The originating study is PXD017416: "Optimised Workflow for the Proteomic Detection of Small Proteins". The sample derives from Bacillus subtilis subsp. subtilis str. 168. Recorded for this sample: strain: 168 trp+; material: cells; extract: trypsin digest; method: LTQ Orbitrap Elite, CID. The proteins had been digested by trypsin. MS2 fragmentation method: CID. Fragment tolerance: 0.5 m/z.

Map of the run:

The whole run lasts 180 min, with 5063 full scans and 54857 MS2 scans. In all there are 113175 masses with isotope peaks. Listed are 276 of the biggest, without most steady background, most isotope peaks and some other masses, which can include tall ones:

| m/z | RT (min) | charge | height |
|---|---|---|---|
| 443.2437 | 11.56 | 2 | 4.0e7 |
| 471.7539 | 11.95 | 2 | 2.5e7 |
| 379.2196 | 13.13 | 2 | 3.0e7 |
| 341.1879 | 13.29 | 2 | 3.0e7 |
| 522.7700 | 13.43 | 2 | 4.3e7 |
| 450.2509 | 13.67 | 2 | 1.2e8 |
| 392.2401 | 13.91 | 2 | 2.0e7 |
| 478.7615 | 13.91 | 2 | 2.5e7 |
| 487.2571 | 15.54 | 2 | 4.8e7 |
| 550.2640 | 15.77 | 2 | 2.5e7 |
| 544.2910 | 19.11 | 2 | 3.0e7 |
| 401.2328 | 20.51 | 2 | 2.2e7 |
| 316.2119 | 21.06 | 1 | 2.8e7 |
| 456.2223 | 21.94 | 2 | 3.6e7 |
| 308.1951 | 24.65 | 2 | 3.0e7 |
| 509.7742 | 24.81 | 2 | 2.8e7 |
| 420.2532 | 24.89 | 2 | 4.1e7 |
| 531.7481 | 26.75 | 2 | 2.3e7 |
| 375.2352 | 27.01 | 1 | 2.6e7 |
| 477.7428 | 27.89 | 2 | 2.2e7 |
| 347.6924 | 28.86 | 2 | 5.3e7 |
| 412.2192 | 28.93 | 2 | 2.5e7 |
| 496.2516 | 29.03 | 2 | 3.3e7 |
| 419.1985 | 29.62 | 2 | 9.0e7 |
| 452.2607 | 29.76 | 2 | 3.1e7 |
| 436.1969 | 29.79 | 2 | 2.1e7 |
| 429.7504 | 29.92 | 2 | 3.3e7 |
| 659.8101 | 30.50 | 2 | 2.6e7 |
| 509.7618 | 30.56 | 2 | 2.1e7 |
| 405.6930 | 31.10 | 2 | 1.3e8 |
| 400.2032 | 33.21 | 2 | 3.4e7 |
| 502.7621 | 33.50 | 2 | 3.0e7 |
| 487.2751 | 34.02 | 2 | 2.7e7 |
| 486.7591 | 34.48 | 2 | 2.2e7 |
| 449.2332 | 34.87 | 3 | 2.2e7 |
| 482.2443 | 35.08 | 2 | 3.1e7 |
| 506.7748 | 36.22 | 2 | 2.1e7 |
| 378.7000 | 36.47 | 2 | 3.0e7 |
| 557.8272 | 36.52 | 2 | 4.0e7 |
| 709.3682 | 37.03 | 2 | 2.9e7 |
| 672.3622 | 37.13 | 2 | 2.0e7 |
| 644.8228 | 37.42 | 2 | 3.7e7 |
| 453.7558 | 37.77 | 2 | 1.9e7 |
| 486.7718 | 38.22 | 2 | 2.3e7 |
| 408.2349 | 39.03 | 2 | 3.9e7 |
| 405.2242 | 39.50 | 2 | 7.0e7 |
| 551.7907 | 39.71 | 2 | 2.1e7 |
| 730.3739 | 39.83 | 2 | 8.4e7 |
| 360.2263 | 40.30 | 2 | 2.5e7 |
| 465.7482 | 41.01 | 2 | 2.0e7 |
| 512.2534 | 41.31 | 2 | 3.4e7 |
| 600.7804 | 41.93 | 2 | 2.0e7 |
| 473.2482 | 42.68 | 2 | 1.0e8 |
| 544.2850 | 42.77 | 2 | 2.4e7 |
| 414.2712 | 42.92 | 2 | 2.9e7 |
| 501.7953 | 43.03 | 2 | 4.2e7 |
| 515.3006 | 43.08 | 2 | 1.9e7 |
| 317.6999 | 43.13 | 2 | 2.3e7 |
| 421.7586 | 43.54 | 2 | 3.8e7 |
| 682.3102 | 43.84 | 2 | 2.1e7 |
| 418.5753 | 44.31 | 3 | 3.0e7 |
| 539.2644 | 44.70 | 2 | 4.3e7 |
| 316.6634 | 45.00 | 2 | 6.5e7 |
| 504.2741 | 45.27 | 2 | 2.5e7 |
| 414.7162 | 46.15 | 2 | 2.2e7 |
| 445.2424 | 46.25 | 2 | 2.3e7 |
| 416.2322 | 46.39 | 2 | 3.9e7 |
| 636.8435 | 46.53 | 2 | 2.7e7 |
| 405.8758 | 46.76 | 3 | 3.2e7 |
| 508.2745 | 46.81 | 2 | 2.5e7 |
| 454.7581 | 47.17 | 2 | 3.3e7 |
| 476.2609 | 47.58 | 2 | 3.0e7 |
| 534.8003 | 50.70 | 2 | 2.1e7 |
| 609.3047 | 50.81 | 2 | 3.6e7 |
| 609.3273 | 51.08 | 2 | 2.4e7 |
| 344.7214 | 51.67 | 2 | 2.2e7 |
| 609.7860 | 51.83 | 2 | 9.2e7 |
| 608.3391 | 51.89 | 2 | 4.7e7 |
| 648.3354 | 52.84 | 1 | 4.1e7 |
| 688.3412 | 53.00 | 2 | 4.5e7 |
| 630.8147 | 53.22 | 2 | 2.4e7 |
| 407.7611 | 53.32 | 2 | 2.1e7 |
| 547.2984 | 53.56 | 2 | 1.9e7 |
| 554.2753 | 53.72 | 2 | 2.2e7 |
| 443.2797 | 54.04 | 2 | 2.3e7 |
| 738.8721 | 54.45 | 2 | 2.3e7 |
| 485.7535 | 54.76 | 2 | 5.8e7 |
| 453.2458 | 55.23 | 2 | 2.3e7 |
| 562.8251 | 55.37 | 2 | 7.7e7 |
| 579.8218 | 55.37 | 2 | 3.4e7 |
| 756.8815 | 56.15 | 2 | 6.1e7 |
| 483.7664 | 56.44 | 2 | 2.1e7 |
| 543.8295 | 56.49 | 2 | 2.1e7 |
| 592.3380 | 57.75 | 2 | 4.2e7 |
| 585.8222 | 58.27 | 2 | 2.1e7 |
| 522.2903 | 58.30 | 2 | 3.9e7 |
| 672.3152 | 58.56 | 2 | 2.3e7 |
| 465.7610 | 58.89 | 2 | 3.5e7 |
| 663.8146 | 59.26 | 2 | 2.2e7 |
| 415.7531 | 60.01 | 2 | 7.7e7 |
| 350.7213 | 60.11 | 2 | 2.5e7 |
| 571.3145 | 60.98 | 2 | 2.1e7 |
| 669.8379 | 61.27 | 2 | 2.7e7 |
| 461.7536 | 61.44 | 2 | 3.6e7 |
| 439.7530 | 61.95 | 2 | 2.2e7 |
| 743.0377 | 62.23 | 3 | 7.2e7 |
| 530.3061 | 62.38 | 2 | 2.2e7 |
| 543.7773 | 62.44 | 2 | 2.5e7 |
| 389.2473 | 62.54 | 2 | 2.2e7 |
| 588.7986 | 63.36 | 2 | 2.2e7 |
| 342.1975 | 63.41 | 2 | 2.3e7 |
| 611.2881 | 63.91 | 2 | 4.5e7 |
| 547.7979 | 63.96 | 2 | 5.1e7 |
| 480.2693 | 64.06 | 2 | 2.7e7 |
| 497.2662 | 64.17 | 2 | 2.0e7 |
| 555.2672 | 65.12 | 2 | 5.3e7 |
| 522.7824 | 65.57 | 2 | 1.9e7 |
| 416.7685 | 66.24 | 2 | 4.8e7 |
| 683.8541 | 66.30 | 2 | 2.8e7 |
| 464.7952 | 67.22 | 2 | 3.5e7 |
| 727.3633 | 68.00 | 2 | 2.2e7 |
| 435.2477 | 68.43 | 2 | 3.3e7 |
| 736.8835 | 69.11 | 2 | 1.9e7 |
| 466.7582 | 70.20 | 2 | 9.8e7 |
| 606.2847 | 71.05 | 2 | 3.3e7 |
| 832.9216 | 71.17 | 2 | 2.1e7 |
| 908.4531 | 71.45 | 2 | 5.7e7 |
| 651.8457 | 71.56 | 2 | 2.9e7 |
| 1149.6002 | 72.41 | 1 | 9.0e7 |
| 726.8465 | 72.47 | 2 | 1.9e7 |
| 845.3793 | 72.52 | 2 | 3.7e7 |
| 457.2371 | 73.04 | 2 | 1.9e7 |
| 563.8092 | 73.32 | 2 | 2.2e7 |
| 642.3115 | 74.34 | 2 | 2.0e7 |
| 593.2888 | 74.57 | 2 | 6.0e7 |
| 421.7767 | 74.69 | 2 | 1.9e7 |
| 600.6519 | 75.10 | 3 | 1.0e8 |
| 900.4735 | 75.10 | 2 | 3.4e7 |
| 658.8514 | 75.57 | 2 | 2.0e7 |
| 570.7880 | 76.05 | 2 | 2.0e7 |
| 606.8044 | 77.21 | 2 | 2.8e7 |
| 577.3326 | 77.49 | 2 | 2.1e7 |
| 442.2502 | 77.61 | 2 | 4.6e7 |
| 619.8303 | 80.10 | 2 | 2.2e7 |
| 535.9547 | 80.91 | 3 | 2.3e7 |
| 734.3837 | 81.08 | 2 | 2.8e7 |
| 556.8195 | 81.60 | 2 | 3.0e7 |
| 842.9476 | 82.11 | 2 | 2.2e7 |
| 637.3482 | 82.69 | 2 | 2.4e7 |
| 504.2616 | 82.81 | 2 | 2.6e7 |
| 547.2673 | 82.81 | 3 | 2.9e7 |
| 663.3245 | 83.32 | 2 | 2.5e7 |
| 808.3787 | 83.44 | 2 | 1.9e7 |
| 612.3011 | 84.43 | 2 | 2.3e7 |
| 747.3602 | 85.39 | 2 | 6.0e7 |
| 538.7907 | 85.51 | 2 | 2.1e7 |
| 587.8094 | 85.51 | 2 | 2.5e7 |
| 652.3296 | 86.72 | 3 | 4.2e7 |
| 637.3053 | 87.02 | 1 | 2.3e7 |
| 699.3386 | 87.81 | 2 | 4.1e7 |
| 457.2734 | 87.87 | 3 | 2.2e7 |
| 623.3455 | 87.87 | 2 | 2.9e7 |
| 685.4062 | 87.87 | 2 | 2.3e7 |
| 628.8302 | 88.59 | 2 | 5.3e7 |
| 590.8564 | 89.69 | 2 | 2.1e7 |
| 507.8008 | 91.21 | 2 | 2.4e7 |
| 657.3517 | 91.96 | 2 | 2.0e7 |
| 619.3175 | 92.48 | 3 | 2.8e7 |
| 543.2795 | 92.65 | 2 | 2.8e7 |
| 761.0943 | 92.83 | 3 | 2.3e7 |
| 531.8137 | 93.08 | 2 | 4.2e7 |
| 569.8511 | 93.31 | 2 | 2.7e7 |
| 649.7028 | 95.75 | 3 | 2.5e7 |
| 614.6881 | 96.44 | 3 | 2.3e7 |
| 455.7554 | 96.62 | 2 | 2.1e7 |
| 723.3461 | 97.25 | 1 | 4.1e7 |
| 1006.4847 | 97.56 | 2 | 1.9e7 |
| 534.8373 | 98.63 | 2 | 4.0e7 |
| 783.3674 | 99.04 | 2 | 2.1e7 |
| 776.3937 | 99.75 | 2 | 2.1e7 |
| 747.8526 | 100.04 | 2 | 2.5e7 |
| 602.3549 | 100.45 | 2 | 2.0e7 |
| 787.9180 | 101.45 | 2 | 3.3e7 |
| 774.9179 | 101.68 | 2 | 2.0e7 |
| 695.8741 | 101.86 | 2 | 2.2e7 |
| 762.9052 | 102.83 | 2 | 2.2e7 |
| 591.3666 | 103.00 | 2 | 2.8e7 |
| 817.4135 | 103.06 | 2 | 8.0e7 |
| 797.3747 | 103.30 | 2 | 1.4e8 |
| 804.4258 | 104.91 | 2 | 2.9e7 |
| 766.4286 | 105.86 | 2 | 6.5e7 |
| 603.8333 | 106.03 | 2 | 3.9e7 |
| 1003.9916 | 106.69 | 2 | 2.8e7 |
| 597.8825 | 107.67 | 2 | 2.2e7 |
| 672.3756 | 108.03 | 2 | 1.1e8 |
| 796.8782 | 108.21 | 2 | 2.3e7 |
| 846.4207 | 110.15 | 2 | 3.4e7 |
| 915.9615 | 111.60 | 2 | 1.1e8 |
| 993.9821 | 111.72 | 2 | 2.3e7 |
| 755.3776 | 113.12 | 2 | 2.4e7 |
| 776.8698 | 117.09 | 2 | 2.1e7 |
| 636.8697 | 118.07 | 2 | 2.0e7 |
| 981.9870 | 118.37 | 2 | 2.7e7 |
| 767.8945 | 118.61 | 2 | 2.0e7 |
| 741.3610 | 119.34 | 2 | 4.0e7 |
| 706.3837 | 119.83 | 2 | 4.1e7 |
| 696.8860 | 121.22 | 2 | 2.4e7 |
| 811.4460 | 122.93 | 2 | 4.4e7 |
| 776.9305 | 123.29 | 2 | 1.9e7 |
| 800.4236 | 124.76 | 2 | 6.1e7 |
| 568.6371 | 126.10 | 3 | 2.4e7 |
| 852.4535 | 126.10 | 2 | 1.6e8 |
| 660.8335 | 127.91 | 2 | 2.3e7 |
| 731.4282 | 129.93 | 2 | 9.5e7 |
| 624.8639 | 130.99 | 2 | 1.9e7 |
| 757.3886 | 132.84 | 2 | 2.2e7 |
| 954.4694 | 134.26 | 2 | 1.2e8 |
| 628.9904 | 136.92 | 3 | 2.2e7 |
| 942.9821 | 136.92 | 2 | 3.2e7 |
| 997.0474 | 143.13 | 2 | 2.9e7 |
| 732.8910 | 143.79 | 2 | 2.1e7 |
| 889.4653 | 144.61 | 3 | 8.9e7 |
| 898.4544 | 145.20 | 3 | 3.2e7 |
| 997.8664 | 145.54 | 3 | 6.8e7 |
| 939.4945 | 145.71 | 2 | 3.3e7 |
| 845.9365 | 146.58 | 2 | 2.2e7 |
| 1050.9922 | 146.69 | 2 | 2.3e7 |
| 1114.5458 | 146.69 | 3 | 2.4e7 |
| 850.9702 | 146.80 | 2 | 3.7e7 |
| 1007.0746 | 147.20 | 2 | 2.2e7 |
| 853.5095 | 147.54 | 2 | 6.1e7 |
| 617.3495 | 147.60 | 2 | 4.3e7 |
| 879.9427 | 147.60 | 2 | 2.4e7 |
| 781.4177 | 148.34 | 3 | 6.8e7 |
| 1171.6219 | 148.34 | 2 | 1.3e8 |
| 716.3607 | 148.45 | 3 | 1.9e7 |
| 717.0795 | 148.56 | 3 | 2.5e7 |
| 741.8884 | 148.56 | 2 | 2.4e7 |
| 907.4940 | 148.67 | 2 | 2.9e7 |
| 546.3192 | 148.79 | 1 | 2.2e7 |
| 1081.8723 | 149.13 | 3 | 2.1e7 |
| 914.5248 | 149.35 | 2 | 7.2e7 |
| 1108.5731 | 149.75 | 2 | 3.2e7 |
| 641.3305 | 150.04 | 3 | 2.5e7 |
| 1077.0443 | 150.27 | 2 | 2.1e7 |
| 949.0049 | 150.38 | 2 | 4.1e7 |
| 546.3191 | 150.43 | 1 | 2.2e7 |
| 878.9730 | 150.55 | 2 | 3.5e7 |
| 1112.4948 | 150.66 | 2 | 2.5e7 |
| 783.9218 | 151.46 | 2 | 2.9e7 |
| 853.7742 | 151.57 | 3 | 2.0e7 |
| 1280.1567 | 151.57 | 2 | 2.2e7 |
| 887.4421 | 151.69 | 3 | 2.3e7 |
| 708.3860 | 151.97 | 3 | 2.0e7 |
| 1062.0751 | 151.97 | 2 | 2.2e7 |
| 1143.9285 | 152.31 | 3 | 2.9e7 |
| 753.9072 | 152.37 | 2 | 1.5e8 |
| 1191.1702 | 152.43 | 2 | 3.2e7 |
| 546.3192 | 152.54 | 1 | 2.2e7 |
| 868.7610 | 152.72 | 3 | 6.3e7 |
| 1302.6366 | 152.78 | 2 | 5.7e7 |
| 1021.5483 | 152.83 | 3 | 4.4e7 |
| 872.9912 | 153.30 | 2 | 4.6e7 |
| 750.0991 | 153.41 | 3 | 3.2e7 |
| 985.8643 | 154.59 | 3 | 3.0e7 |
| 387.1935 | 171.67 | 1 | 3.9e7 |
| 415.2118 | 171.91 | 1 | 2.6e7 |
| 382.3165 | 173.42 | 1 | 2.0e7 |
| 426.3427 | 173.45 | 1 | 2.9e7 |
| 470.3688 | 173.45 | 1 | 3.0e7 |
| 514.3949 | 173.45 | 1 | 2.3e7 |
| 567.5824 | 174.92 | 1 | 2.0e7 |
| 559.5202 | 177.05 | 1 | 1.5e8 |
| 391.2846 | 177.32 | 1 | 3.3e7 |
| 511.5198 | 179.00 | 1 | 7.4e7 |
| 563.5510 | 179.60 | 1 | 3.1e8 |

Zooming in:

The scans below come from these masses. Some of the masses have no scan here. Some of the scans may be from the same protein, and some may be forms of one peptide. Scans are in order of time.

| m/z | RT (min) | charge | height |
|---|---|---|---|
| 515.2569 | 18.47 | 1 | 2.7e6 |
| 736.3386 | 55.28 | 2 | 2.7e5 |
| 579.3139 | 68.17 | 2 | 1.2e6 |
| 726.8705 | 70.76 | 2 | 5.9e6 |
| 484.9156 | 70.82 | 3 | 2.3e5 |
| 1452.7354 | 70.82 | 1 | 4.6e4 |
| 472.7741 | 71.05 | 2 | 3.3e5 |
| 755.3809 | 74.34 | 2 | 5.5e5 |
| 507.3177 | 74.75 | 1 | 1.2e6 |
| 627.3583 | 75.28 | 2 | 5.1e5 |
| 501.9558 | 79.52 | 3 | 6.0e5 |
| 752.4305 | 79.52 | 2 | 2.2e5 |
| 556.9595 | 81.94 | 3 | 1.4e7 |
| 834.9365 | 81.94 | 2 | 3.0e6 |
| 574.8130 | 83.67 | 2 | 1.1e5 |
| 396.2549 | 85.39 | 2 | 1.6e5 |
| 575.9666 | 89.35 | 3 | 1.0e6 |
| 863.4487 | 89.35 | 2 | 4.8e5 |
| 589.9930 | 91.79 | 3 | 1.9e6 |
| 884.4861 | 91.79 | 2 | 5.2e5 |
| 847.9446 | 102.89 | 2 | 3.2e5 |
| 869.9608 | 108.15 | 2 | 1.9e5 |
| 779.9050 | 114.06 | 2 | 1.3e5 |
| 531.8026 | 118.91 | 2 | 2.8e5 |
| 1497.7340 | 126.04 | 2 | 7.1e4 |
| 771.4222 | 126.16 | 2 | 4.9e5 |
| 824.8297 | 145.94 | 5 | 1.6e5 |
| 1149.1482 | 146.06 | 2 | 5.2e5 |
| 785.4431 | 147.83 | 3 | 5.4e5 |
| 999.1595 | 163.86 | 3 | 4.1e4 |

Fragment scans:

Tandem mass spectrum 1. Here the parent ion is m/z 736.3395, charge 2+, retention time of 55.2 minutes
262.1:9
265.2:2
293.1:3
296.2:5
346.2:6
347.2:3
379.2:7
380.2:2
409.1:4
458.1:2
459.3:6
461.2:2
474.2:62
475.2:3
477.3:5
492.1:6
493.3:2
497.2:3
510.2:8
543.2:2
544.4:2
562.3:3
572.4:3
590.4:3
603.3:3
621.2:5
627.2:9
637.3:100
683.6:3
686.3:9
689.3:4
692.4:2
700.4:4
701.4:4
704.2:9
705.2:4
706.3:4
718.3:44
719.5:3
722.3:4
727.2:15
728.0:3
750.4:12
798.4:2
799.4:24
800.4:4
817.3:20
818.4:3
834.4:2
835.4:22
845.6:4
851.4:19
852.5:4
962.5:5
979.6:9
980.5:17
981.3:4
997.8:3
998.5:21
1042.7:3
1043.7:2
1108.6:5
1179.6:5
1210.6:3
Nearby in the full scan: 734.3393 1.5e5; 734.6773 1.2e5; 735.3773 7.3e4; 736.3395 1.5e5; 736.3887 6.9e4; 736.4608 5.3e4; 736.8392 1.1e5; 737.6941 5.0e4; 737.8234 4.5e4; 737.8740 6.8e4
Call: EYAEQTIYPDSR, probability 99%
Source protein: Uracil-DNA glycosylase (ung, P39615)
Annotated peaks: y2 = 262.1, a2 = 265.2, b2 = 293.1, b3-H2O = 346.2, y4 = 474.2, y10++ = 590.4, b5-H2O = 603.3, b5 = 621.2, y5 = 637.3, b6-H2O = 704.2, b6 = 722.3, parent-H2O++ = 727.2, y6 = 750.4, b7-H2O = 817.3, y7-NH3 = 834.4, b7 = 835.4, y7 = 851.4, y7 isotope = 852.5, y8-NH3 = 962.5, y8 = 979.6, b8-H2O = 980.5, b8-H2O isotope = 981.3, b8 = 998.5, y9 = 1108.6, y10 = 1179.6, b10 = 1210.6

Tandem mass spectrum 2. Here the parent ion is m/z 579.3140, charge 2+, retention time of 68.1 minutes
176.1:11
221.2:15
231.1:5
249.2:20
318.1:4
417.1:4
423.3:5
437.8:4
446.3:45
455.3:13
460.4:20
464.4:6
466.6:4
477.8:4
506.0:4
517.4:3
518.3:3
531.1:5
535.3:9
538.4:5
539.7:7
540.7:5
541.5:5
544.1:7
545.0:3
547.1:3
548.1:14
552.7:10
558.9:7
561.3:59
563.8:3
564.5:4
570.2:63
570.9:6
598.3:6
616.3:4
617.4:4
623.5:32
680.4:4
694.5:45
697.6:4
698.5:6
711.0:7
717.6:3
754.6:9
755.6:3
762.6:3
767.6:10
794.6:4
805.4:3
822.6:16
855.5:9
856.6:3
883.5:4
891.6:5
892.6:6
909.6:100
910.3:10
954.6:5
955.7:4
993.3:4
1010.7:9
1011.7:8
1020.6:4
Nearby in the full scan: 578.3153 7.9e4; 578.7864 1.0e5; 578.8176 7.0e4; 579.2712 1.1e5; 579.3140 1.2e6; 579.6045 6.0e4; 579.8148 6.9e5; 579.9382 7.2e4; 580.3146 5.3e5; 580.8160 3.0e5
Call: FTSQAYSLLK, probability 99%
Source protein: Ribosomal protein L11 methyltransferase (prmA, P54460)
Annotated peaks: a2 = 221.2, b2 = 249.2, b3-H2O = 318.1, b4-H2O = 446.3, y8++ = 455.3, y4 = 460.4, b4 = 464.4, b5-H2O = 517.4, b5 = 535.3, parent-H2O++ = 570.2, y5 = 623.5, b6-H2O = 680.4, y6 = 694.5, b6 = 698.5, y7-NH3 = 805.4, y7 = 822.6, y8-H2O = 891.6, y8-NH3 = 892.6, y8 = 909.6, y9 = 1010.7

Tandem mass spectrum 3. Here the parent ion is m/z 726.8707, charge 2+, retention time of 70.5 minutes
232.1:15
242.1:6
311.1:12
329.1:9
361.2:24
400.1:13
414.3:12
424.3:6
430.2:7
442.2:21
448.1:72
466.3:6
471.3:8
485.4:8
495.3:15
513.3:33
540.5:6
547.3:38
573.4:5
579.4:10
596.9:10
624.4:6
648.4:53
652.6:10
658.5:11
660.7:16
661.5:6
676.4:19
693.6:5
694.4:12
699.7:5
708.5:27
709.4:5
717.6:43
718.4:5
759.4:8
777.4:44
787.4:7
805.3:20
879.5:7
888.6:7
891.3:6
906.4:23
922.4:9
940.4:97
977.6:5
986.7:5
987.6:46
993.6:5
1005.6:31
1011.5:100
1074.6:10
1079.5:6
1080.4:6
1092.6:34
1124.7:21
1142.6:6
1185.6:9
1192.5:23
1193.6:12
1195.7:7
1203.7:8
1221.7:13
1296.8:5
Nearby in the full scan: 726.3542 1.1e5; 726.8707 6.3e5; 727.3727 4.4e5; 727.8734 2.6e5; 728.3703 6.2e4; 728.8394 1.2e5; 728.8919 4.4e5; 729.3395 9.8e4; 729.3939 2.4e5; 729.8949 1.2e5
Call: GVTAIAYETVSEGR, probability 99%
Source protein: Alanine dehydrogenase (ald, Q08352)
Annotated peaks: y2 = 232.1, b4-H2O = 311.1, b4 = 329.1, y3 = 361.2, a5 = 414.3, b5-H2O = 424.3, y4-H2O = 430.2, b5 = 442.2, y4 = 448.1, a6 = 485.4, b6-H2O = 495.3, b6 = 513.3, y5 = 547.3, y6 = 648.4, b7 = 676.4, parent-H2O++ = 717.6, y7-H2O = 759.4, y7 = 777.4, b8-H2O = 787.4, b8 = 805.3, b9-H2O = 888.6, b9 = 906.4, y8-H2O = 922.4, y8 = 940.4, a10 = 977.6, b10-H2O = 987.6, y9-H2O = 993.6, b10 = 1005.6, y9 = 1011.5, b11-H2O = 1074.6, b11 = 1092.6, y10 = 1124.7, y11 = 1195.7, b12-H2O = 1203.7, b12 = 1221.7, y12 = 1296.8

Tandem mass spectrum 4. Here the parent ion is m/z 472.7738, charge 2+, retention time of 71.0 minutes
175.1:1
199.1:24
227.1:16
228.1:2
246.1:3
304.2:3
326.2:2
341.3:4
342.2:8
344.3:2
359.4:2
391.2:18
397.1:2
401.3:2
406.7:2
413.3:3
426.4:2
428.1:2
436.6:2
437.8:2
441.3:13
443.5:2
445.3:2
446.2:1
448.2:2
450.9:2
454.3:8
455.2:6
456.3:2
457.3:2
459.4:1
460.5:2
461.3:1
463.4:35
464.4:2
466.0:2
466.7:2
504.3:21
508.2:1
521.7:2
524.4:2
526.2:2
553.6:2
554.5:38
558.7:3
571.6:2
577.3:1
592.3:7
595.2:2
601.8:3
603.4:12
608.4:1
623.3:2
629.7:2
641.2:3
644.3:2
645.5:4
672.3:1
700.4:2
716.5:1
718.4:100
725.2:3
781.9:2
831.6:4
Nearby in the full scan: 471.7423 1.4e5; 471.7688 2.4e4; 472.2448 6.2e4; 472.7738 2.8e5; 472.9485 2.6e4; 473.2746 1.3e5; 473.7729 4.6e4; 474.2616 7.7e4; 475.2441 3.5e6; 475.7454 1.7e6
Call: IIDVLSER, probability 99%
Source protein: Uracil-DNA glycosylase (ung, P39615)
Annotated peaks: a2 = 199.1, b2 = 227.1, y2 = 304.2, b3 = 342.2, y3 = 391.2, a4 = 413.3, b4 = 441.3, parent-H2O++ = 463.4, y4 = 504.3, b5 = 554.5, y5 = 603.4, b6-H2O = 623.3, y6-H2O = 700.4, y6 = 718.4, y7 = 831.6

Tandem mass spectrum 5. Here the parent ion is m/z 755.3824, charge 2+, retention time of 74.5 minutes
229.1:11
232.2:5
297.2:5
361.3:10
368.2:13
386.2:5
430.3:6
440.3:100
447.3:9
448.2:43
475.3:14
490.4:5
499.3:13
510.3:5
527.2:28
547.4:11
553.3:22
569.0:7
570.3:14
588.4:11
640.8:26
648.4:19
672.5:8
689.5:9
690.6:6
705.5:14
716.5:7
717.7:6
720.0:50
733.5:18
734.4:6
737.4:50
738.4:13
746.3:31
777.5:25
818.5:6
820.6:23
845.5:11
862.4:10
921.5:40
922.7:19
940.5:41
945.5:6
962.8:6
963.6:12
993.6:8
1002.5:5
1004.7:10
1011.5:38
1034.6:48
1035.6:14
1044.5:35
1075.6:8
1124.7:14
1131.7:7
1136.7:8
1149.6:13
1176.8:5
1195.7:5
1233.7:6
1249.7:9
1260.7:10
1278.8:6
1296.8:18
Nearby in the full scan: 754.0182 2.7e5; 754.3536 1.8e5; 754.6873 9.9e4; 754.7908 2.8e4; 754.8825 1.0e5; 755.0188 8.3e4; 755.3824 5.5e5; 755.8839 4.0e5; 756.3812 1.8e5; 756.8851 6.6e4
Against scan 3, this peptide measures about 57.02 Da heavier. Recurring here: that scan's y5, y6, y7, y8, y9, y10, y11 and y12. Moved by the same mass: scan 3's b4 to 386.2, b5 to 499.3, b6 to 570.3, b7 to 733.5, b8 to 862.4.
Call: [Carbamidomethyl]-GVTAIAYETVSEGR, probability 70%
Source protein: Alanine dehydrogenase (ald, Q08352), if the peptide is right
Annotated peaks: y2 = 232.2, b3-H2O = 297.2, y3 = 361.3, b4-H2O = 368.2, b4 = 386.2, y4-H2O = 430.3, y4 = 448.2, b5 = 499.3, y5 = 547.4, b6 = 570.3, y6 = 648.4, y13-H2O++ = 689.5, a7 = 705.5, b7 = 733.5, b7 isotope = 734.4, parent-H2O++ = 746.3, y7 = 777.5, b8 = 862.4, y8 = 940.5, b9-H2O = 945.5, b9 = 963.6, y9-H2O = 993.6, y9 = 1011.5, b10-H2O = 1044.5, y10 = 1124.7, b11-H2O = 1131.7, b11 = 1149.6, y11 = 1195.7, b12-H2O = 1260.7, y12 = 1296.8

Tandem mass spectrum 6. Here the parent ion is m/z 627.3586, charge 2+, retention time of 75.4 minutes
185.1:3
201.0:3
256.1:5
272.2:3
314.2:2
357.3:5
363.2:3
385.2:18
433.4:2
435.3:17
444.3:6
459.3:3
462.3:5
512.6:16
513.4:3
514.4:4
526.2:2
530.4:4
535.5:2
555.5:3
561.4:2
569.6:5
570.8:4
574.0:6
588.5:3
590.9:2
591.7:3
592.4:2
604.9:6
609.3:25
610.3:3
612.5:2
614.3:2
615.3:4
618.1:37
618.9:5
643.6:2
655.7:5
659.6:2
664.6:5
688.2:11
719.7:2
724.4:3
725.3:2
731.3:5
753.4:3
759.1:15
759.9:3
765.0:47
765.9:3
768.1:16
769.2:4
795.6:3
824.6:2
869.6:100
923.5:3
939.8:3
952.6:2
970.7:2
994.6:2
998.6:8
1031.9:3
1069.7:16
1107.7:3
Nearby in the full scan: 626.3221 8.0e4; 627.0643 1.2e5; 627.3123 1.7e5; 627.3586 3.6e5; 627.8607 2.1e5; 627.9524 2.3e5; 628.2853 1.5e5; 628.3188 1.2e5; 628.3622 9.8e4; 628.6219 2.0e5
Call: LAAEPELAQALK, probability 99%
Source protein: Alanine dehydrogenase (ald, Q08352)
Annotated peaks: b2 = 185.1, b3 = 256.1, a4 = 357.3, b4 = 385.2, y8++ = 435.3, y4 = 459.3, y5-H2O = 512.6, y5 = 530.4, parent-H2O++ = 618.1, b7 = 724.4, b8 = 795.6, y8 = 869.6, b9 = 923.5, b10 = 994.6, y9 = 998.6, y10 = 1069.7, b11 = 1107.7

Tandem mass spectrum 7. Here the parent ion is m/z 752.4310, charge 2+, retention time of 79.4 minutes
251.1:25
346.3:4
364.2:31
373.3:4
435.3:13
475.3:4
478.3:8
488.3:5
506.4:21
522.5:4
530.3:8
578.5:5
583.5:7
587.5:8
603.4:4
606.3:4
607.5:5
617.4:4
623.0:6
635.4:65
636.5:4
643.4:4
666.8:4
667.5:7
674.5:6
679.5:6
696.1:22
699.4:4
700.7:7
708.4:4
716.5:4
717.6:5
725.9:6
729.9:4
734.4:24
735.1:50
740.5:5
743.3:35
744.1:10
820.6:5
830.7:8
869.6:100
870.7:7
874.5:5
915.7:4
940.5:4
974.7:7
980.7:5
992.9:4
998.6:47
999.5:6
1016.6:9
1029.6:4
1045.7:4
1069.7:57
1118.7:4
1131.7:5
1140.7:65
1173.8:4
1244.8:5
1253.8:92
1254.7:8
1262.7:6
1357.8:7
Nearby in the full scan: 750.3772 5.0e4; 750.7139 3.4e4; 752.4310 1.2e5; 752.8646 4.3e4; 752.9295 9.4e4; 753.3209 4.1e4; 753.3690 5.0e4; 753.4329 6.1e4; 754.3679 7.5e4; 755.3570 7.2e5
Against scan 6, this peptide measures about 250.14 Da heavier. Recurring here: that scan's y5, y8, y9 and y10. Shifted by that mass: scan 6's b2 to 435.3 (b4 here), b3 to 506.4 (b5 here), b4 to 635.4 (b6 here), b7 to 974.7 (b9 here), b8 to 1045.7 (b10 here).
Call: LHLAAEPELAQALK, probability 99%
Source protein: Alanine dehydrogenase (ald, Q08352)
Annotated peaks: b2 = 251.1, b3-H2O = 346.3, b3 = 364.2, b4 = 435.3, a5 = 478.3, b5 = 506.4, y5 = 530.3, a6 = 607.5, b6-H2O = 617.4, b6 = 635.4, b6 isotope = 636.5, y6 = 643.4, y13++ = 696.1, parent-H2O++ = 743.3, y8 = 869.6, y8 isotope = 870.7, b9 = 974.7, y9-H2O = 980.7, y9 = 998.6, y9 isotope = 999.5, b10 = 1045.7, y10 = 1069.7, y11 = 1140.7, b11 = 1173.8, b12 = 1244.8, y12 = 1253.8, y12 isotope = 1254.7, b13 = 1357.8

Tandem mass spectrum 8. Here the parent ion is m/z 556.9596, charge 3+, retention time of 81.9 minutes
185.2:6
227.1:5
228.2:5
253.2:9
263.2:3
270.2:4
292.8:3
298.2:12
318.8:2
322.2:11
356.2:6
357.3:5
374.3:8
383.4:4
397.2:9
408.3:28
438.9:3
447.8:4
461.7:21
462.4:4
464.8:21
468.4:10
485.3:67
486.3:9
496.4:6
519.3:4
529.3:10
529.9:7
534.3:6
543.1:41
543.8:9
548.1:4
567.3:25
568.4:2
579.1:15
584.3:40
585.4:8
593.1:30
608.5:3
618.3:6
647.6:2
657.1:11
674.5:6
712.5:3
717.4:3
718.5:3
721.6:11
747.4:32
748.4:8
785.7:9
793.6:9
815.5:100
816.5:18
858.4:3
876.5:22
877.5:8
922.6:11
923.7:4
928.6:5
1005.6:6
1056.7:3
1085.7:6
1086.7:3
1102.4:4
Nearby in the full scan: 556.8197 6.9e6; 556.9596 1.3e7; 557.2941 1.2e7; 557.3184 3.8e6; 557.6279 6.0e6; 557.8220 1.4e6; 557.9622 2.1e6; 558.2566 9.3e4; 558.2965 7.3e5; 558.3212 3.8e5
Call: VKEPLPEEYVYFR, probability 99%
Source protein: Alanine dehydrogenase (ald, Q08352)
Annotated peaks: y4++ = 292.8, y2 = 322.2, y5++ = 374.3, b7++ = 397.2, y6++ = 438.9, b8++ = 461.7, y3 = 485.3, y3 isotope = 486.3, b9++ = 543.1, b5 or y4-NH3 = 567.3, y4 = 584.3, y4 isotope = 585.4, b10++ = 593.1, y9++ = 608.5, y10++ = 657.1, b11++ = 674.5, y11++ = 721.6, y5 = 747.4, y5 isotope = 748.4, y12++ = 785.7, b7 = 793.6, y6 = 876.5, y6 isotope = 877.5, b8 = 922.6, b8 isotope = 923.7, y7 = 1005.6, b9 = 1085.7, b9 isotope = 1086.7

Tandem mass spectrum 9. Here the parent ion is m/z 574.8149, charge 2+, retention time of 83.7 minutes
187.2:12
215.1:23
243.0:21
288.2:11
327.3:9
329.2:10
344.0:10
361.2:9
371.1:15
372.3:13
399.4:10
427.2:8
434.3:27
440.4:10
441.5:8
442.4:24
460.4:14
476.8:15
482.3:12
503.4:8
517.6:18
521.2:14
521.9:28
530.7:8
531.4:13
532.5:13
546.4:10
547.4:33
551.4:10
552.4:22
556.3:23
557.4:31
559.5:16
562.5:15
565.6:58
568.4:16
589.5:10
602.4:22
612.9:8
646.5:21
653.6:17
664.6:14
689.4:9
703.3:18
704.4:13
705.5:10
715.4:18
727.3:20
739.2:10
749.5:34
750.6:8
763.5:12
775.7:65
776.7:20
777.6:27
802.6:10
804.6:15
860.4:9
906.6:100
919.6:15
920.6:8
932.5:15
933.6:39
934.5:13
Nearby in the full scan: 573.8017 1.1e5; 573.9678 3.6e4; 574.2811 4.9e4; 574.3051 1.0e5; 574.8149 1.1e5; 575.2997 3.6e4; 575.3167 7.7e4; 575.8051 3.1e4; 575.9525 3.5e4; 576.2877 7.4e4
Call: LEEMVLSISK, probability 99%
Source protein: UPF0754 membrane protein YheB (yheB, O07543)
Annotated peaks: a2 = 215.1, y3-H2O = 329.2, b3 = 372.3, y4 = 434.3, b4 = 503.4, y5 = 547.4, parent-H2O++ = 565.6, b5 = 602.4, y6 = 646.5, b6 = 715.4, y7 = 777.6, y8 = 906.6

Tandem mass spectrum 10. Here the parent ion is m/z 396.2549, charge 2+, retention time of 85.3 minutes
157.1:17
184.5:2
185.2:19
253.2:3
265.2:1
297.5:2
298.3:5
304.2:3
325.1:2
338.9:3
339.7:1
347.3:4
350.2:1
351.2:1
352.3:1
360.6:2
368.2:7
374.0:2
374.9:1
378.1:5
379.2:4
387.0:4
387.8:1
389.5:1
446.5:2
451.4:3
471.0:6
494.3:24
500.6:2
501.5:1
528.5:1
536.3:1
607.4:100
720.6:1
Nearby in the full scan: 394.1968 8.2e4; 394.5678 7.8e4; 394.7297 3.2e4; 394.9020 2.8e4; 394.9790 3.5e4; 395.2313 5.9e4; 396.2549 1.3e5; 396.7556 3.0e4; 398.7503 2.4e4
Call: ALIFSLK, probability 98%
Source protein: UPF0754 membrane protein YheB (yheB, O07543)
Annotated peaks: a2 = 157.1, b2 = 185.2, b3 = 298.3, y5++ = 304.2, y3 = 347.3, y4 = 494.3, y5 = 607.4

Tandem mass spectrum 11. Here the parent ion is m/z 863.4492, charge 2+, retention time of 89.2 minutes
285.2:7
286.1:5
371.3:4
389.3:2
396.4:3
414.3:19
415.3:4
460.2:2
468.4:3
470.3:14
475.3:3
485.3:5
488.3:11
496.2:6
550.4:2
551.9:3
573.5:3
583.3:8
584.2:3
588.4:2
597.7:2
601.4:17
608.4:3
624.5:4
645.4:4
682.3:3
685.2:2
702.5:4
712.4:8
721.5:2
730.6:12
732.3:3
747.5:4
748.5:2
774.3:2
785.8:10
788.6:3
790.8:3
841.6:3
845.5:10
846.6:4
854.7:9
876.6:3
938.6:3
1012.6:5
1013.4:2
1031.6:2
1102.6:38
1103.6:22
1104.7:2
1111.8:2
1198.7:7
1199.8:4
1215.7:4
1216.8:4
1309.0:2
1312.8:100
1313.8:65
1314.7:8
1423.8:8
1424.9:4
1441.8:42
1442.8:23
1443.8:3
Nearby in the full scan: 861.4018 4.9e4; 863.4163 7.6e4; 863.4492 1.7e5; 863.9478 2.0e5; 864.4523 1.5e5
Compared with scan 8, this peptide measures about 57.03 Da heavier. Shared peaks include that scan's y3, y5, y6, y9++ and y12++.
Call: [Carbamidomethyl]-VKEPLPEEYVYFR, probability 85%
Source protein: Alanine dehydrogenase (ald, Q08352)
Annotated peaks: b2 = 285.2, b3-H2O = 396.4, b3 = 414.3, b3 isotope = 415.3, y3-NH3 = 468.4, y3 = 485.3, y8++ = 551.9, y9++ = 608.4, b5 = 624.5, b6 = 721.5, y5-NH3 = 730.6, y5 = 747.5, y5 isotope = 748.5, y12++ = 785.8, parent-H2O++ = 854.7, y6 = 876.6, y8 = 1102.6, y8 isotope = 1103.6, y9-NH3 = 1198.7, y9-NH3 isotope = 1199.8, y9 = 1215.7, y10 = 1312.8, y10 isotope = 1313.8, y11-H2O = 1423.8, y11 = 1441.8, y11 isotope = 1442.8

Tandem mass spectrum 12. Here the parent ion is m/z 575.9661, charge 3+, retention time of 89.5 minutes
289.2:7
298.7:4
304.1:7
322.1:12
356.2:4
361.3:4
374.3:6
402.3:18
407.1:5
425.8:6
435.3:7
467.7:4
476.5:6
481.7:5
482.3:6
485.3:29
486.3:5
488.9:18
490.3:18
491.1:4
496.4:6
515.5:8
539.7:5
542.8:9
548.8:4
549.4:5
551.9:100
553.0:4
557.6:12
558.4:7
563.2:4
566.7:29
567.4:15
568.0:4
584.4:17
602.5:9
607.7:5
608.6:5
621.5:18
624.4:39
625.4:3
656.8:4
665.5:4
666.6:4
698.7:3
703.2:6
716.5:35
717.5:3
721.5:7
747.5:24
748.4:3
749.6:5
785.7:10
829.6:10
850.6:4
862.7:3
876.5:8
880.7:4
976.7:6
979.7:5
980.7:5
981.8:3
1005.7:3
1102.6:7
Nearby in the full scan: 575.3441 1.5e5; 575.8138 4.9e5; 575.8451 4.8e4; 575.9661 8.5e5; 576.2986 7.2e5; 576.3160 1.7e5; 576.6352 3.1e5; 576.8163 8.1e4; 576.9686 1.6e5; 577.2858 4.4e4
The same neutral mass as scan 11, in a different charge state and at about the same time. Shared peaks include that scan's b5, y3, y5, y6, y8, y8++ and y12++.
Call: [Carbamidomethyl]-VKEPLPEEYVYFR, probability 65%
Source protein: Alanine dehydrogenase (ald, Q08352), if the peptide is right
Annotated peaks: y2 = 322.1, b6++ = 361.3, y5++ = 374.3, b7++ = 425.8, y3 = 485.3, y3 isotope = 486.3, b8++ = 490.3, y8-H2O++ = 542.8, y8++ = 551.9, y4-NH3 = 567.4, y4 = 584.4, b10++ = 621.5, b5 = 624.4, b5 isotope = 625.4, y5 = 747.5, y5 isotope = 748.4, y12++ = 785.7, b7 = 850.6, y6 = 876.5, b8 = 979.7, y7 = 1005.7, y8 = 1102.6

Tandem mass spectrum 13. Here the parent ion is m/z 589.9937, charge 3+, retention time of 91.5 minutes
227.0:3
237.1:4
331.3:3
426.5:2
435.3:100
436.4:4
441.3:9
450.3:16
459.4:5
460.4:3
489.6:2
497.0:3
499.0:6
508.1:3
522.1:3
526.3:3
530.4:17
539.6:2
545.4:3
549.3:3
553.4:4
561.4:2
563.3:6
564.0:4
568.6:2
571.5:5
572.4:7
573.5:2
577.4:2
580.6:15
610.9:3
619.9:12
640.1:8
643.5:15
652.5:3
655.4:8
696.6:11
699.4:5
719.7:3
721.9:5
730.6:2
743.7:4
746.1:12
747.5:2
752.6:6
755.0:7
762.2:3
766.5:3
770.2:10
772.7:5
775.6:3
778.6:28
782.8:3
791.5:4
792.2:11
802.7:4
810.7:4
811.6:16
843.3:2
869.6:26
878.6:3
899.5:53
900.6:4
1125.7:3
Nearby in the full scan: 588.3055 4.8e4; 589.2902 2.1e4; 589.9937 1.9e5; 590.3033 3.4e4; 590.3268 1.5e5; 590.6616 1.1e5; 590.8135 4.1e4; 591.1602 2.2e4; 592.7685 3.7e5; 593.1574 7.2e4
Relative to scan 7, the neutral mass is about 264.11 Da heavier. Shared peaks include scan 7's y5, y6 and y8. Moved by the same mass: scan 7's b4 to 699.4 (b6 here), b6 to 899.5 (b8 here).
Call: TYLHLAAEPELAQALK, probability 99%
Source protein: Alanine dehydrogenase (ald, Q08352)
Annotated peaks: a2 = 237.1, y3 = 331.3, y8++ = 435.3, y4-H2O or b8-H2O++ = 441.3, b8++ = 450.3, y4 = 459.4, b9++ = 499.0, y5 = 530.4, b11++ = 619.9, y6 = 643.5, b12++ = 655.4, b6 = 699.4, b14-H2O++ = 746.1, b14++ = 755.0, b15++ = 811.6, y8 = 869.6, b8 = 899.5, b8 isotope = 900.6, b10 = 1125.7

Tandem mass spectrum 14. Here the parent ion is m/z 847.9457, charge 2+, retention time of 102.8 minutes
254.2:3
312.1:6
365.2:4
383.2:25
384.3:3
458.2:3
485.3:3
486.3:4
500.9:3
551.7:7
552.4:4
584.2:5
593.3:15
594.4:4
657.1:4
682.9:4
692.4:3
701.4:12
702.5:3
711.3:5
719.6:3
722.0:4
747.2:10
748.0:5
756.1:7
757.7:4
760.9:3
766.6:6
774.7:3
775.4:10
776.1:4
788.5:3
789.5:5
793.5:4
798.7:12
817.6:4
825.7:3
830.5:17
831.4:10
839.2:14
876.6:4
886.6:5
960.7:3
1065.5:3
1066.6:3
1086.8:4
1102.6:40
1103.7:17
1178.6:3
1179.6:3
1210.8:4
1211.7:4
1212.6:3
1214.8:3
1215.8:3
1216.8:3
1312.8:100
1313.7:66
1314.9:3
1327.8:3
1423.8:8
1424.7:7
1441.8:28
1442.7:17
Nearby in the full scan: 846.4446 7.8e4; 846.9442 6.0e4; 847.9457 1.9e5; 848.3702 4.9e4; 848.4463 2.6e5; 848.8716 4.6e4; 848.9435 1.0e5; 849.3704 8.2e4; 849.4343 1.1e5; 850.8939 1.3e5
Relative to scan 8, this peptide measures about 26.02 Da heavier. Recurring here: scan 8's y3, y4 and y5.
Call: [Delta:H(2)C(2)]-VKEPLPEEYVYFR, probability 80%
Source protein: Alanine dehydrogenase (ald, Q08352), if the peptide is right
Annotated peaks: b2 = 254.2, b3-H2O = 365.2, b3 = 383.2, b3 isotope = 384.3, y3 = 485.3, y8++ = 551.7, y4 = 584.2, b5 = 593.3, b5 isotope = 594.4, y5 = 747.2, parent-H2O++ = 839.2, y8 = 1102.6, y8 isotope = 1103.7, y10 = 1312.8, y10 isotope = 1313.7, y11 = 1441.8, y11 isotope = 1442.7

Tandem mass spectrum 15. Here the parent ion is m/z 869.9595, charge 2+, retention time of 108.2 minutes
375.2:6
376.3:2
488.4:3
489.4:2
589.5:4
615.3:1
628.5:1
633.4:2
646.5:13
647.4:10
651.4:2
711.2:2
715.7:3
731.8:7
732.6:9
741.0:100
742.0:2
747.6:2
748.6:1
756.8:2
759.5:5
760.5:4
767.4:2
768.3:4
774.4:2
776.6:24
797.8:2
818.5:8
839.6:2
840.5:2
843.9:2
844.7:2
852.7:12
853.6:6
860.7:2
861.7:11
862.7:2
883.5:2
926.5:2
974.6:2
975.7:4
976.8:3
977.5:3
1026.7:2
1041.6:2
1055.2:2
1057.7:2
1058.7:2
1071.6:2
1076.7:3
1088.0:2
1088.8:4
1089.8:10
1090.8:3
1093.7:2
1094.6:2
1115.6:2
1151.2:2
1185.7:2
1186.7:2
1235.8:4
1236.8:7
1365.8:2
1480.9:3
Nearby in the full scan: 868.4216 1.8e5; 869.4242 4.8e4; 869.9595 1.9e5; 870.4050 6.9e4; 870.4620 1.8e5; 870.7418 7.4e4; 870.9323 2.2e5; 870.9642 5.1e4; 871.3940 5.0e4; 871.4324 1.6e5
Call: STAPFFNNTIGTLTVR, probability 99%
Source protein: UPF0754 membrane protein YheB (yheB, O07543)
Annotated peaks: y3 = 375.2, y3 isotope = 376.3, y4 = 488.4, y5 = 589.5, b6-H2O = 633.4, y6 = 646.5, b6 = 651.4, y7 = 759.5, parent-NH3++ = 861.7, y9 = 974.6, b10-NH3 = 1076.7, y10 = 1088.8, b10 = 1093.7, y11 = 1235.8

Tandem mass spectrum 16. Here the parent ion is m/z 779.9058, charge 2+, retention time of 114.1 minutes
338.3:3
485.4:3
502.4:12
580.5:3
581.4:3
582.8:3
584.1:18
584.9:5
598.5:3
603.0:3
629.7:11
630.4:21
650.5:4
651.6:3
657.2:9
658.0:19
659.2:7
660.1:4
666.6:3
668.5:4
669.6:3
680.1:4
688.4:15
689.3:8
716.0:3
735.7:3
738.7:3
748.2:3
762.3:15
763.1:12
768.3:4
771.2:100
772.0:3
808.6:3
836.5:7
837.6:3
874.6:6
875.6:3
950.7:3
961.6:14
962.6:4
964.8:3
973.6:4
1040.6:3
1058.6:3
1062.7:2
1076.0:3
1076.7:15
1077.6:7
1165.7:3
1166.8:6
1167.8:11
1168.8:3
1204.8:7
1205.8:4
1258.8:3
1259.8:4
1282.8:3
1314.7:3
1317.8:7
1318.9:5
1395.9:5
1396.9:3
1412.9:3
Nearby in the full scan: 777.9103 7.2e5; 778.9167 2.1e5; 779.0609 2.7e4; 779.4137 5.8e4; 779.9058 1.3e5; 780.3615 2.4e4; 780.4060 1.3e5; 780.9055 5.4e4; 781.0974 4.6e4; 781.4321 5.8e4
Call: QLLQDSWWNQLK, probability 99%
Source protein: Uracil-DNA glycosylase (ung, P39615)
Annotated peaks: b3-NH3 = 338.3, y4-NH3 = 485.4, y4 = 502.4, b5-H2O = 580.5, b5-NH3 = 581.4, b5 = 598.5, y9++ = 603.0, b6-NH3 = 668.5, y5 = 688.4, y5 isotope = 689.3, y11++ = 716.0, parent-H2O++ = 771.2, y6 = 874.6, y6 isotope = 875.6, y7 = 961.6, y7 isotope = 962.6, b8-NH3 = 1040.6, y8-H2O = 1058.6, y8 = 1076.7, y8 isotope = 1077.6, y9 = 1204.8, y9 isotope = 1205.8, y10 = 1317.8, y10 isotope = 1318.9

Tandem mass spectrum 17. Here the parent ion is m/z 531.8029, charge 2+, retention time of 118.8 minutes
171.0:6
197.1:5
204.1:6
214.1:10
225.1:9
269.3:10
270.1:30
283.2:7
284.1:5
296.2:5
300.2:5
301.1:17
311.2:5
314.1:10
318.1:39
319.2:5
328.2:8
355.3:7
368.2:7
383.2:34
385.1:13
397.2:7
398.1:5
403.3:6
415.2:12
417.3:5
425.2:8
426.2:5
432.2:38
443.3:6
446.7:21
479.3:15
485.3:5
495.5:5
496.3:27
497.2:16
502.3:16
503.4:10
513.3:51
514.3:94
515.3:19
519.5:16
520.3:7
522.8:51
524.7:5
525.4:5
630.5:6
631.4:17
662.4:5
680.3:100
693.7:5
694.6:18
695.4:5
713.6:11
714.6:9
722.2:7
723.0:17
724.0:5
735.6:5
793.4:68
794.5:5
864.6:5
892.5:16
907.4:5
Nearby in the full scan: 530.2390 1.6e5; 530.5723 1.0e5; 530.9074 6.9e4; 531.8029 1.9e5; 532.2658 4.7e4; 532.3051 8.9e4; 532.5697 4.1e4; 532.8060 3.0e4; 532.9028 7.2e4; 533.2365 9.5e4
Call: GLVLFTYLH, probability 99%
Source protein: Alanine dehydrogenase (ald, Q08352)
Annotated peaks: b2 = 171.0, y2 = 269.3, b3 = 270.1, b4 = 383.2, y6++ = 397.2, y3-NH3 = 415.2, y3 = 432.2, y7++ = 446.7, a5 = 502.3, parent-H2O++ = 522.8, b6 = 631.4, y5-H2O = 662.4, y5 = 680.3, y6 = 793.4, b7 = 794.5, y7 = 892.5, b8 = 907.4

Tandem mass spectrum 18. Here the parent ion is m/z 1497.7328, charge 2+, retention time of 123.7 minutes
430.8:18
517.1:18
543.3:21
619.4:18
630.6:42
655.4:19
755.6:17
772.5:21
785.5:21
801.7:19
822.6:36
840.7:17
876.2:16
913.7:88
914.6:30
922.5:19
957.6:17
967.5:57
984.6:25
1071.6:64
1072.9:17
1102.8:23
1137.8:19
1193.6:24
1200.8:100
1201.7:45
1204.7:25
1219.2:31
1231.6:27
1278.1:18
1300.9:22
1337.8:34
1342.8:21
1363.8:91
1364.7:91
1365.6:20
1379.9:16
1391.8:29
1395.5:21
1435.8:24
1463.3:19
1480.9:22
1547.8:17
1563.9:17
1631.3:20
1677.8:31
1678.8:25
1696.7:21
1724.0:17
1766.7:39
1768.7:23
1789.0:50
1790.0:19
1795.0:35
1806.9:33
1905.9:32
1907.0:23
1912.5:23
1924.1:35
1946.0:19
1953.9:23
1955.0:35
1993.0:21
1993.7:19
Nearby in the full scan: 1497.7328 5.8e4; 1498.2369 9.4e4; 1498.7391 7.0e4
Call: VLVETGAGLGSGFENEAYESAGAEIIADPK, probability 90%
Source protein: Alanine dehydrogenase (ald, Q08352)
Annotated peaks: y5 = 543.3, y7 = 785.5, b9-H2O = 822.6, b9 = 840.7, y9 = 913.7, y9 isotope = 914.6, y10 or b11 = 984.6, y11 = 1071.6, y12 = 1200.8, y12 isotope = 1201.7, y13 = 1363.8, y13 isotope = 1364.7, y28++ = 1391.8, y15 = 1563.9, y16 = 1677.8, y16 isotope = 1678.8, b18 = 1795.0, y17 = 1806.9, b19-H2O = 1905.9, b19 = 1924.1, y18 = 1953.9, b20-H2O or y19-H2O = 1993.0

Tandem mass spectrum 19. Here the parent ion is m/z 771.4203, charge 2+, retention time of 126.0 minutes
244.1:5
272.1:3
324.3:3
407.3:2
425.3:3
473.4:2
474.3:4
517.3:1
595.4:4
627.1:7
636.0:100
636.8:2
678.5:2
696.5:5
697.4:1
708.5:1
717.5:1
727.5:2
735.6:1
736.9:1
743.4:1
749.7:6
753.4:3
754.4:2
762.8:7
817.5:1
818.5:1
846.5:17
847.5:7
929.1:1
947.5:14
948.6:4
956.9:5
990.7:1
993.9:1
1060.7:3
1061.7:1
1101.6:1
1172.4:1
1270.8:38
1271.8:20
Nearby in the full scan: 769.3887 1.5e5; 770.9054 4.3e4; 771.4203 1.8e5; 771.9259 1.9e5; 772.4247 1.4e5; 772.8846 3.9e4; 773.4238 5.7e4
Call: [Carbamidomethyl]-TLPLLTPMSEVAGR, probability 35%
Source protein: Alanine dehydrogenase (ald, Q08352), if the peptide is right
Annotated peaks: a2 = 244.1, b2 = 272.1, y9++ = 474.3, b5 = 595.4, y12++ = 636.0, b6-H2O = 678.5, b6 = 696.5, b6 isotope = 697.4, y8 = 846.5, y8 isotope = 847.5, y9 = 947.5, y9 isotope = 948.6, y10 = 1060.7, y10 isotope = 1061.7, y12 = 1270.8, y12 isotope = 1271.8

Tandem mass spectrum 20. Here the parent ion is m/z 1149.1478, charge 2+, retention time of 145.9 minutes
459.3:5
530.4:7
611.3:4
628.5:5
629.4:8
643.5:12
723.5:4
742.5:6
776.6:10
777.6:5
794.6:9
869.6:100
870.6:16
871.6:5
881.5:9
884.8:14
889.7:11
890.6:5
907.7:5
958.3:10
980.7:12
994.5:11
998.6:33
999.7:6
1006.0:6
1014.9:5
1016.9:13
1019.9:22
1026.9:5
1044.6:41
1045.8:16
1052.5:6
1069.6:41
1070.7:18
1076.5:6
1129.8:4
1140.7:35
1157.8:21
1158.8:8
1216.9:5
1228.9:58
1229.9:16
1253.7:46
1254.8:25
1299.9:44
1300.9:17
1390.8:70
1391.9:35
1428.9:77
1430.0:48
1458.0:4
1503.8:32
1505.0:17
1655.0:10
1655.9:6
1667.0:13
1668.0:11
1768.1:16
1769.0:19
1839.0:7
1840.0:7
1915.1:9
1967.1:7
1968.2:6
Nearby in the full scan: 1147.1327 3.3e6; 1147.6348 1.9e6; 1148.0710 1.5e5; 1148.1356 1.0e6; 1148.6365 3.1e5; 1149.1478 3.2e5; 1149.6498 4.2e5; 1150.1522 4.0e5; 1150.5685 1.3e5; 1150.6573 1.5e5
Against scan 13, this peptide measures about 529.32 Da heavier. Shared peaks include that scan's y4, y6 and y8. Shifted by that mass: scan 13's b6 to 1228.9 (b11 here), b8 to 1428.9 (b13 here), b10 to 1655.0 (b15 here).
Call: GLVLFTYLHLAAEPELAQALK, probability 99%
Source protein: Alanine dehydrogenase (ald, Q08352)
Annotated peaks: y4 = 459.3, y6 = 643.5, b7-H2O = 776.6, b7-H2O isotope = 777.6, b7 = 794.6, y8 = 869.6, y8 isotope = 870.6, y16++ or b16++ = 884.8, b8-H2O = 889.7, b8-H2O isotope = 890.6, b8 = 907.7, y17++ = 958.3, y9-H2O = 980.7, y9 = 998.6, y9 isotope = 999.7, b9 = 1044.6, b9 isotope = 1045.8, y10 = 1069.6, y10 isotope = 1070.7, a10 = 1129.8, y11 = 1140.7, b10 = 1157.8, b10 isotope = 1158.8, b11 = 1228.9, b11 isotope = 1229.9, y12 = 1253.7, y12 isotope = 1254.8, b12 = 1299.9, b12 isotope = 1300.9, y13 = 1390.8, y13 isotope = 1391.9, b13 = 1428.9, b13 isotope = 1430.0, y14 = 1503.8, y14 isotope = 1505.0, b15 = 1655.0, b15 isotope = 1655.9, y15 = 1667.0, y15 isotope = 1668.0, y16 or b16 = 1768.1, b17 = 1839.0, b17 isotope = 1840.0, y17 = 1915.1, b18 = 1967.1, b18 isotope = 1968.2

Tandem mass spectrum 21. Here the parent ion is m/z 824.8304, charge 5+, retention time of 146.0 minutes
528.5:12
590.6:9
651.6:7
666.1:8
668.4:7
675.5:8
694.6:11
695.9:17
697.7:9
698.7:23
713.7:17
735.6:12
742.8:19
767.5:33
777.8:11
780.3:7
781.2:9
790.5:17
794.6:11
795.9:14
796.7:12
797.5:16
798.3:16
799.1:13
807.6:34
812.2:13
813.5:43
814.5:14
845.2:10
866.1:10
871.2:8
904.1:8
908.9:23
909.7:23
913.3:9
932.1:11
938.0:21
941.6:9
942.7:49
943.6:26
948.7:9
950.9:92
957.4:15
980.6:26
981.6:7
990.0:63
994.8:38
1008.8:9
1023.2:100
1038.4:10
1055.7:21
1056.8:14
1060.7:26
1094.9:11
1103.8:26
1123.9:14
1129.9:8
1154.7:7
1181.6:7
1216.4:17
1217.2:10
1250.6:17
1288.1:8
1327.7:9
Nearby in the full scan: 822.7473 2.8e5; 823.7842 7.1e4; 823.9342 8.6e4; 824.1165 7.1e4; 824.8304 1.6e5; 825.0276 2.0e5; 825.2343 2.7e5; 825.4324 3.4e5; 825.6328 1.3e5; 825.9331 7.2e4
Call: WSELSIHTTHEAVEPISNILHEAGASGVVIEDPLDLIK, probability 90%
Source protein: Ribosomal protein L11 methyltransferase (prmA, P54460)
Annotated peaks: b9++ or y9++ = 528.5, y6 = 698.7, y7 = 813.5, y7 isotope = 814.5, y8 = 942.7, y8 isotope = 943.6, b28+++ = 990.0, y9 or b9 = 1055.7, b20++ = 1129.9, y10 = 1154.7, b36+++ = 1288.1

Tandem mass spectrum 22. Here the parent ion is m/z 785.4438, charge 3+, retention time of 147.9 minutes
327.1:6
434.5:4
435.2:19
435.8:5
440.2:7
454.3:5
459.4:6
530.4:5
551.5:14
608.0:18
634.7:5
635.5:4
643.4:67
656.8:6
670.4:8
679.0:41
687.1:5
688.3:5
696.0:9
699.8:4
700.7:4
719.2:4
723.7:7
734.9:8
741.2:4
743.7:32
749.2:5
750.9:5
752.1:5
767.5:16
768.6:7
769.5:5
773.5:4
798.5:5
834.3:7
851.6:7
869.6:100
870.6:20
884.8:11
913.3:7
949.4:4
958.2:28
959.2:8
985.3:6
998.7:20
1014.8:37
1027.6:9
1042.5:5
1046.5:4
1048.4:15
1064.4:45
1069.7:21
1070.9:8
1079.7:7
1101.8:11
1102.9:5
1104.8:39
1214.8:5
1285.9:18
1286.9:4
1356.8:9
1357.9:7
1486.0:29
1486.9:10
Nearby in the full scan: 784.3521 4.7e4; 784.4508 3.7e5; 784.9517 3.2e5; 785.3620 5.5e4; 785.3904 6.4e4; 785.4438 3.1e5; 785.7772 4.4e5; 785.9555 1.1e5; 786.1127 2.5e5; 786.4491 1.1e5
Relative to scan 20, the neutral mass is about 57.03 Da heavier. Recurring here: scan 20's y4, y8, y9, y10 and y17++. Shifted by that mass: that scan's b9 to 1101.8, b10 to 1214.8, b11 to 1285.9, b12 to 1356.8, b13 to 1486.0.
Call: [Carbamidomethyl]-GLVLFTYLHLAAEPELAQALK, probability 60%
Source protein: Alanine dehydrogenase (ald, Q08352), if the peptide is right
Annotated peaks: b3 = 327.1, y8++ = 435.2, y4 = 459.4, y5 = 530.4, b9++ = 551.5, b10++ = 608.0, y6 or b11++ = 643.4, b12++ = 679.0, y13++ = 696.0, b13++ = 743.7, y15++ = 834.3, y8 = 869.6, y8 isotope = 870.6, y16++ = 884.8, b16++ = 913.3, y17++ = 958.2, y9 = 998.7, y18++ = 1014.8, b19++ = 1048.4, y19++ = 1064.4, y10 = 1069.7, y10 isotope = 1070.9, b9 = 1101.8, b9 isotope = 1102.9, b20++ = 1104.8, b10 = 1214.8, b11 = 1285.9, b11 isotope = 1286.9, b12 = 1356.8, b12 isotope = 1357.9, b13 = 1486.0, b13 isotope = 1486.9

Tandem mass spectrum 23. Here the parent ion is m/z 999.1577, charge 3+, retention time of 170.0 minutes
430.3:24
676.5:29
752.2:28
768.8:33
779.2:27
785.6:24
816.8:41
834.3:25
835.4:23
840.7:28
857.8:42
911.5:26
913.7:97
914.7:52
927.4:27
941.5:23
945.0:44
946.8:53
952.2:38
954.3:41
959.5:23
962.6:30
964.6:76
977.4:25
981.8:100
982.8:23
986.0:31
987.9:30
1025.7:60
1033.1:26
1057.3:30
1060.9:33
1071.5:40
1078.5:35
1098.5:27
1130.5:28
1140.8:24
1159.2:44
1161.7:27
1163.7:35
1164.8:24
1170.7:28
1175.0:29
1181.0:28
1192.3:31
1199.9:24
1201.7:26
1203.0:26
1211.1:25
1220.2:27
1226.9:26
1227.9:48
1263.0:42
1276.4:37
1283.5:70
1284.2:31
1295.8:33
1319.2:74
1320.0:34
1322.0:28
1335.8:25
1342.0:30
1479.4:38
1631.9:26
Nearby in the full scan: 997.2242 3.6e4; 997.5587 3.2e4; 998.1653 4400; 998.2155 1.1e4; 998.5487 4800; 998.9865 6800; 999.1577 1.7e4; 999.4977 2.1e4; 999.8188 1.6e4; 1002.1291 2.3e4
Call: VLVETGAGLGSGFEN[Deamidated]EAYESAGAEIIADPK, probability 35%; else VLVETGAGLGSGFENEAYESAGAEIIADPK with an M+1 precursor, probability 10%
The extra dalton could be deamidation or an isotope peak.
Source protein: Alanine dehydrogenase (ald, Q08352), if the peptide is right
Annotated peaks (first sequence): y4 = 430.3, y7 = 785.6, b17++ = 816.8, y9 = 913.7, y9 isotope = 914.7, b21-H2O++ = 1033.1, y11 = 1071.5, y21++ = 1078.5, b24-H2O++ = 1161.7, y23++ = 1163.7, b24++ or b13-H2O = 1170.7, b25++ = 1226.9, y25++ = 1227.9, b26++ = 1283.5, b27++ = 1319.2

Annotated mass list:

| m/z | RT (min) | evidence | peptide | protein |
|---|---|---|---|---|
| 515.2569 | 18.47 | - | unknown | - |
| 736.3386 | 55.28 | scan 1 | EYAEQTIYPDSR | ung |
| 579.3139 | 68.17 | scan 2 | FTSQAYSLLK | prmA |
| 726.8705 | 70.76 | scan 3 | GVTAIAYETVSEGR | ald |
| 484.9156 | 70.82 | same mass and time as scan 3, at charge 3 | GVTAIAYETVSEGR | ald |
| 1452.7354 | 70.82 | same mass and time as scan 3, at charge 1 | GVTAIAYETVSEGR | ald |
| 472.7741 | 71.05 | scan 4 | IIDVLSER | ung |
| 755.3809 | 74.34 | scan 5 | [Carbamidomethyl]-GVTAIAYETVSEGR (uncertain) | ald, if the peptide is right |
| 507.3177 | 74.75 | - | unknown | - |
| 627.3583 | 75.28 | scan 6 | LAAEPELAQALK | ald |
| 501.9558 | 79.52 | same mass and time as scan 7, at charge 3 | LHLAAEPELAQALK | ald |
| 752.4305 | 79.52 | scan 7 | LHLAAEPELAQALK | ald |
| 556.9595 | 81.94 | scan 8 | VKEPLPEEYVYFR | ald |
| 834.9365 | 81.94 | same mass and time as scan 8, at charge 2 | VKEPLPEEYVYFR | ald |
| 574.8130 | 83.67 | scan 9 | LEEMVLSISK | yheB |
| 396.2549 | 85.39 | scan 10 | ALIFSLK | yheB |
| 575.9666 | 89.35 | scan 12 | [Carbamidomethyl]-VKEPLPEEYVYFR (uncertain) | ald, if the peptide is right |
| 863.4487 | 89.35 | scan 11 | [Carbamidomethyl]-VKEPLPEEYVYFR | ald |
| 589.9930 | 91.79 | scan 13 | TYLHLAAEPELAQALK | ald |
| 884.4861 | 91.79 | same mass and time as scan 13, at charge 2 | TYLHLAAEPELAQALK | ald |
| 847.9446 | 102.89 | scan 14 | [Delta:H(2)C(2)]-VKEPLPEEYVYFR (uncertain) | ald, if the peptide is right |
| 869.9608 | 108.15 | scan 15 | STAPFFNNTIGTLTVR | yheB |
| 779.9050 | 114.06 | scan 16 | QLLQDSWWNQLK | ung |
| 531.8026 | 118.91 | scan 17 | GLVLFTYLH | ald |
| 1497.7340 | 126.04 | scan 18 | VLVETGAGLGSGFENEAYESAGAEIIADPK | ald |
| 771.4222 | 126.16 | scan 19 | [Carbamidomethyl]-TLPLLTPMSEVAGR (only a guess) | ald, if the peptide is right |
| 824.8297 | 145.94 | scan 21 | WSELSIHTTHEAVEPISNILHEAGASGVVIEDPLDLIK | prmA |
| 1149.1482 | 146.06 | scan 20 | GLVLFTYLHLAAEPELAQALK | ald |
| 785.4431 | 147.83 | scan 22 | [Carbamidomethyl]-GLVLFTYLHLAAEPELAQALK (uncertain) | ald, if the peptide is right |
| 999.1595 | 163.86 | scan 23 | VLVETGAGLGSGFEN[Deamidated]EAYESAGAEIIADPK (only a guess) | ald, if the peptide is right |

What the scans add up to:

- Scans 1, 4 and 16: 3 peptides of Uracil-DNA glycosylase (ung, P39615). These scans cover residues 3-14, 32-43 and 148-155 of its 225 residues.
- Scans 2 and 21: 2 peptides of Ribosomal protein L11 methyltransferase (prmA, P54460). These scans cover residues 3-40 and 257-266 of its 311 residues.
- Scans 3, 6, 7, 8, 11, 13, 17, 18 and 20: 8 peptides of Alanine dehydrogenase (ald, Q08352). These scans cover residues 33-62, 73-85, 87-107 and 110-123 of its 378 residues. Scans 5, 12, 14, 19, 22 and 23 may belong here too.
- Scans 9, 10 and 15: 3 peptides of UPF0754 membrane protein YheB (yheB, O07543). These scans cover residues 261-267, 275-290 and 340-349 of its 377 residues.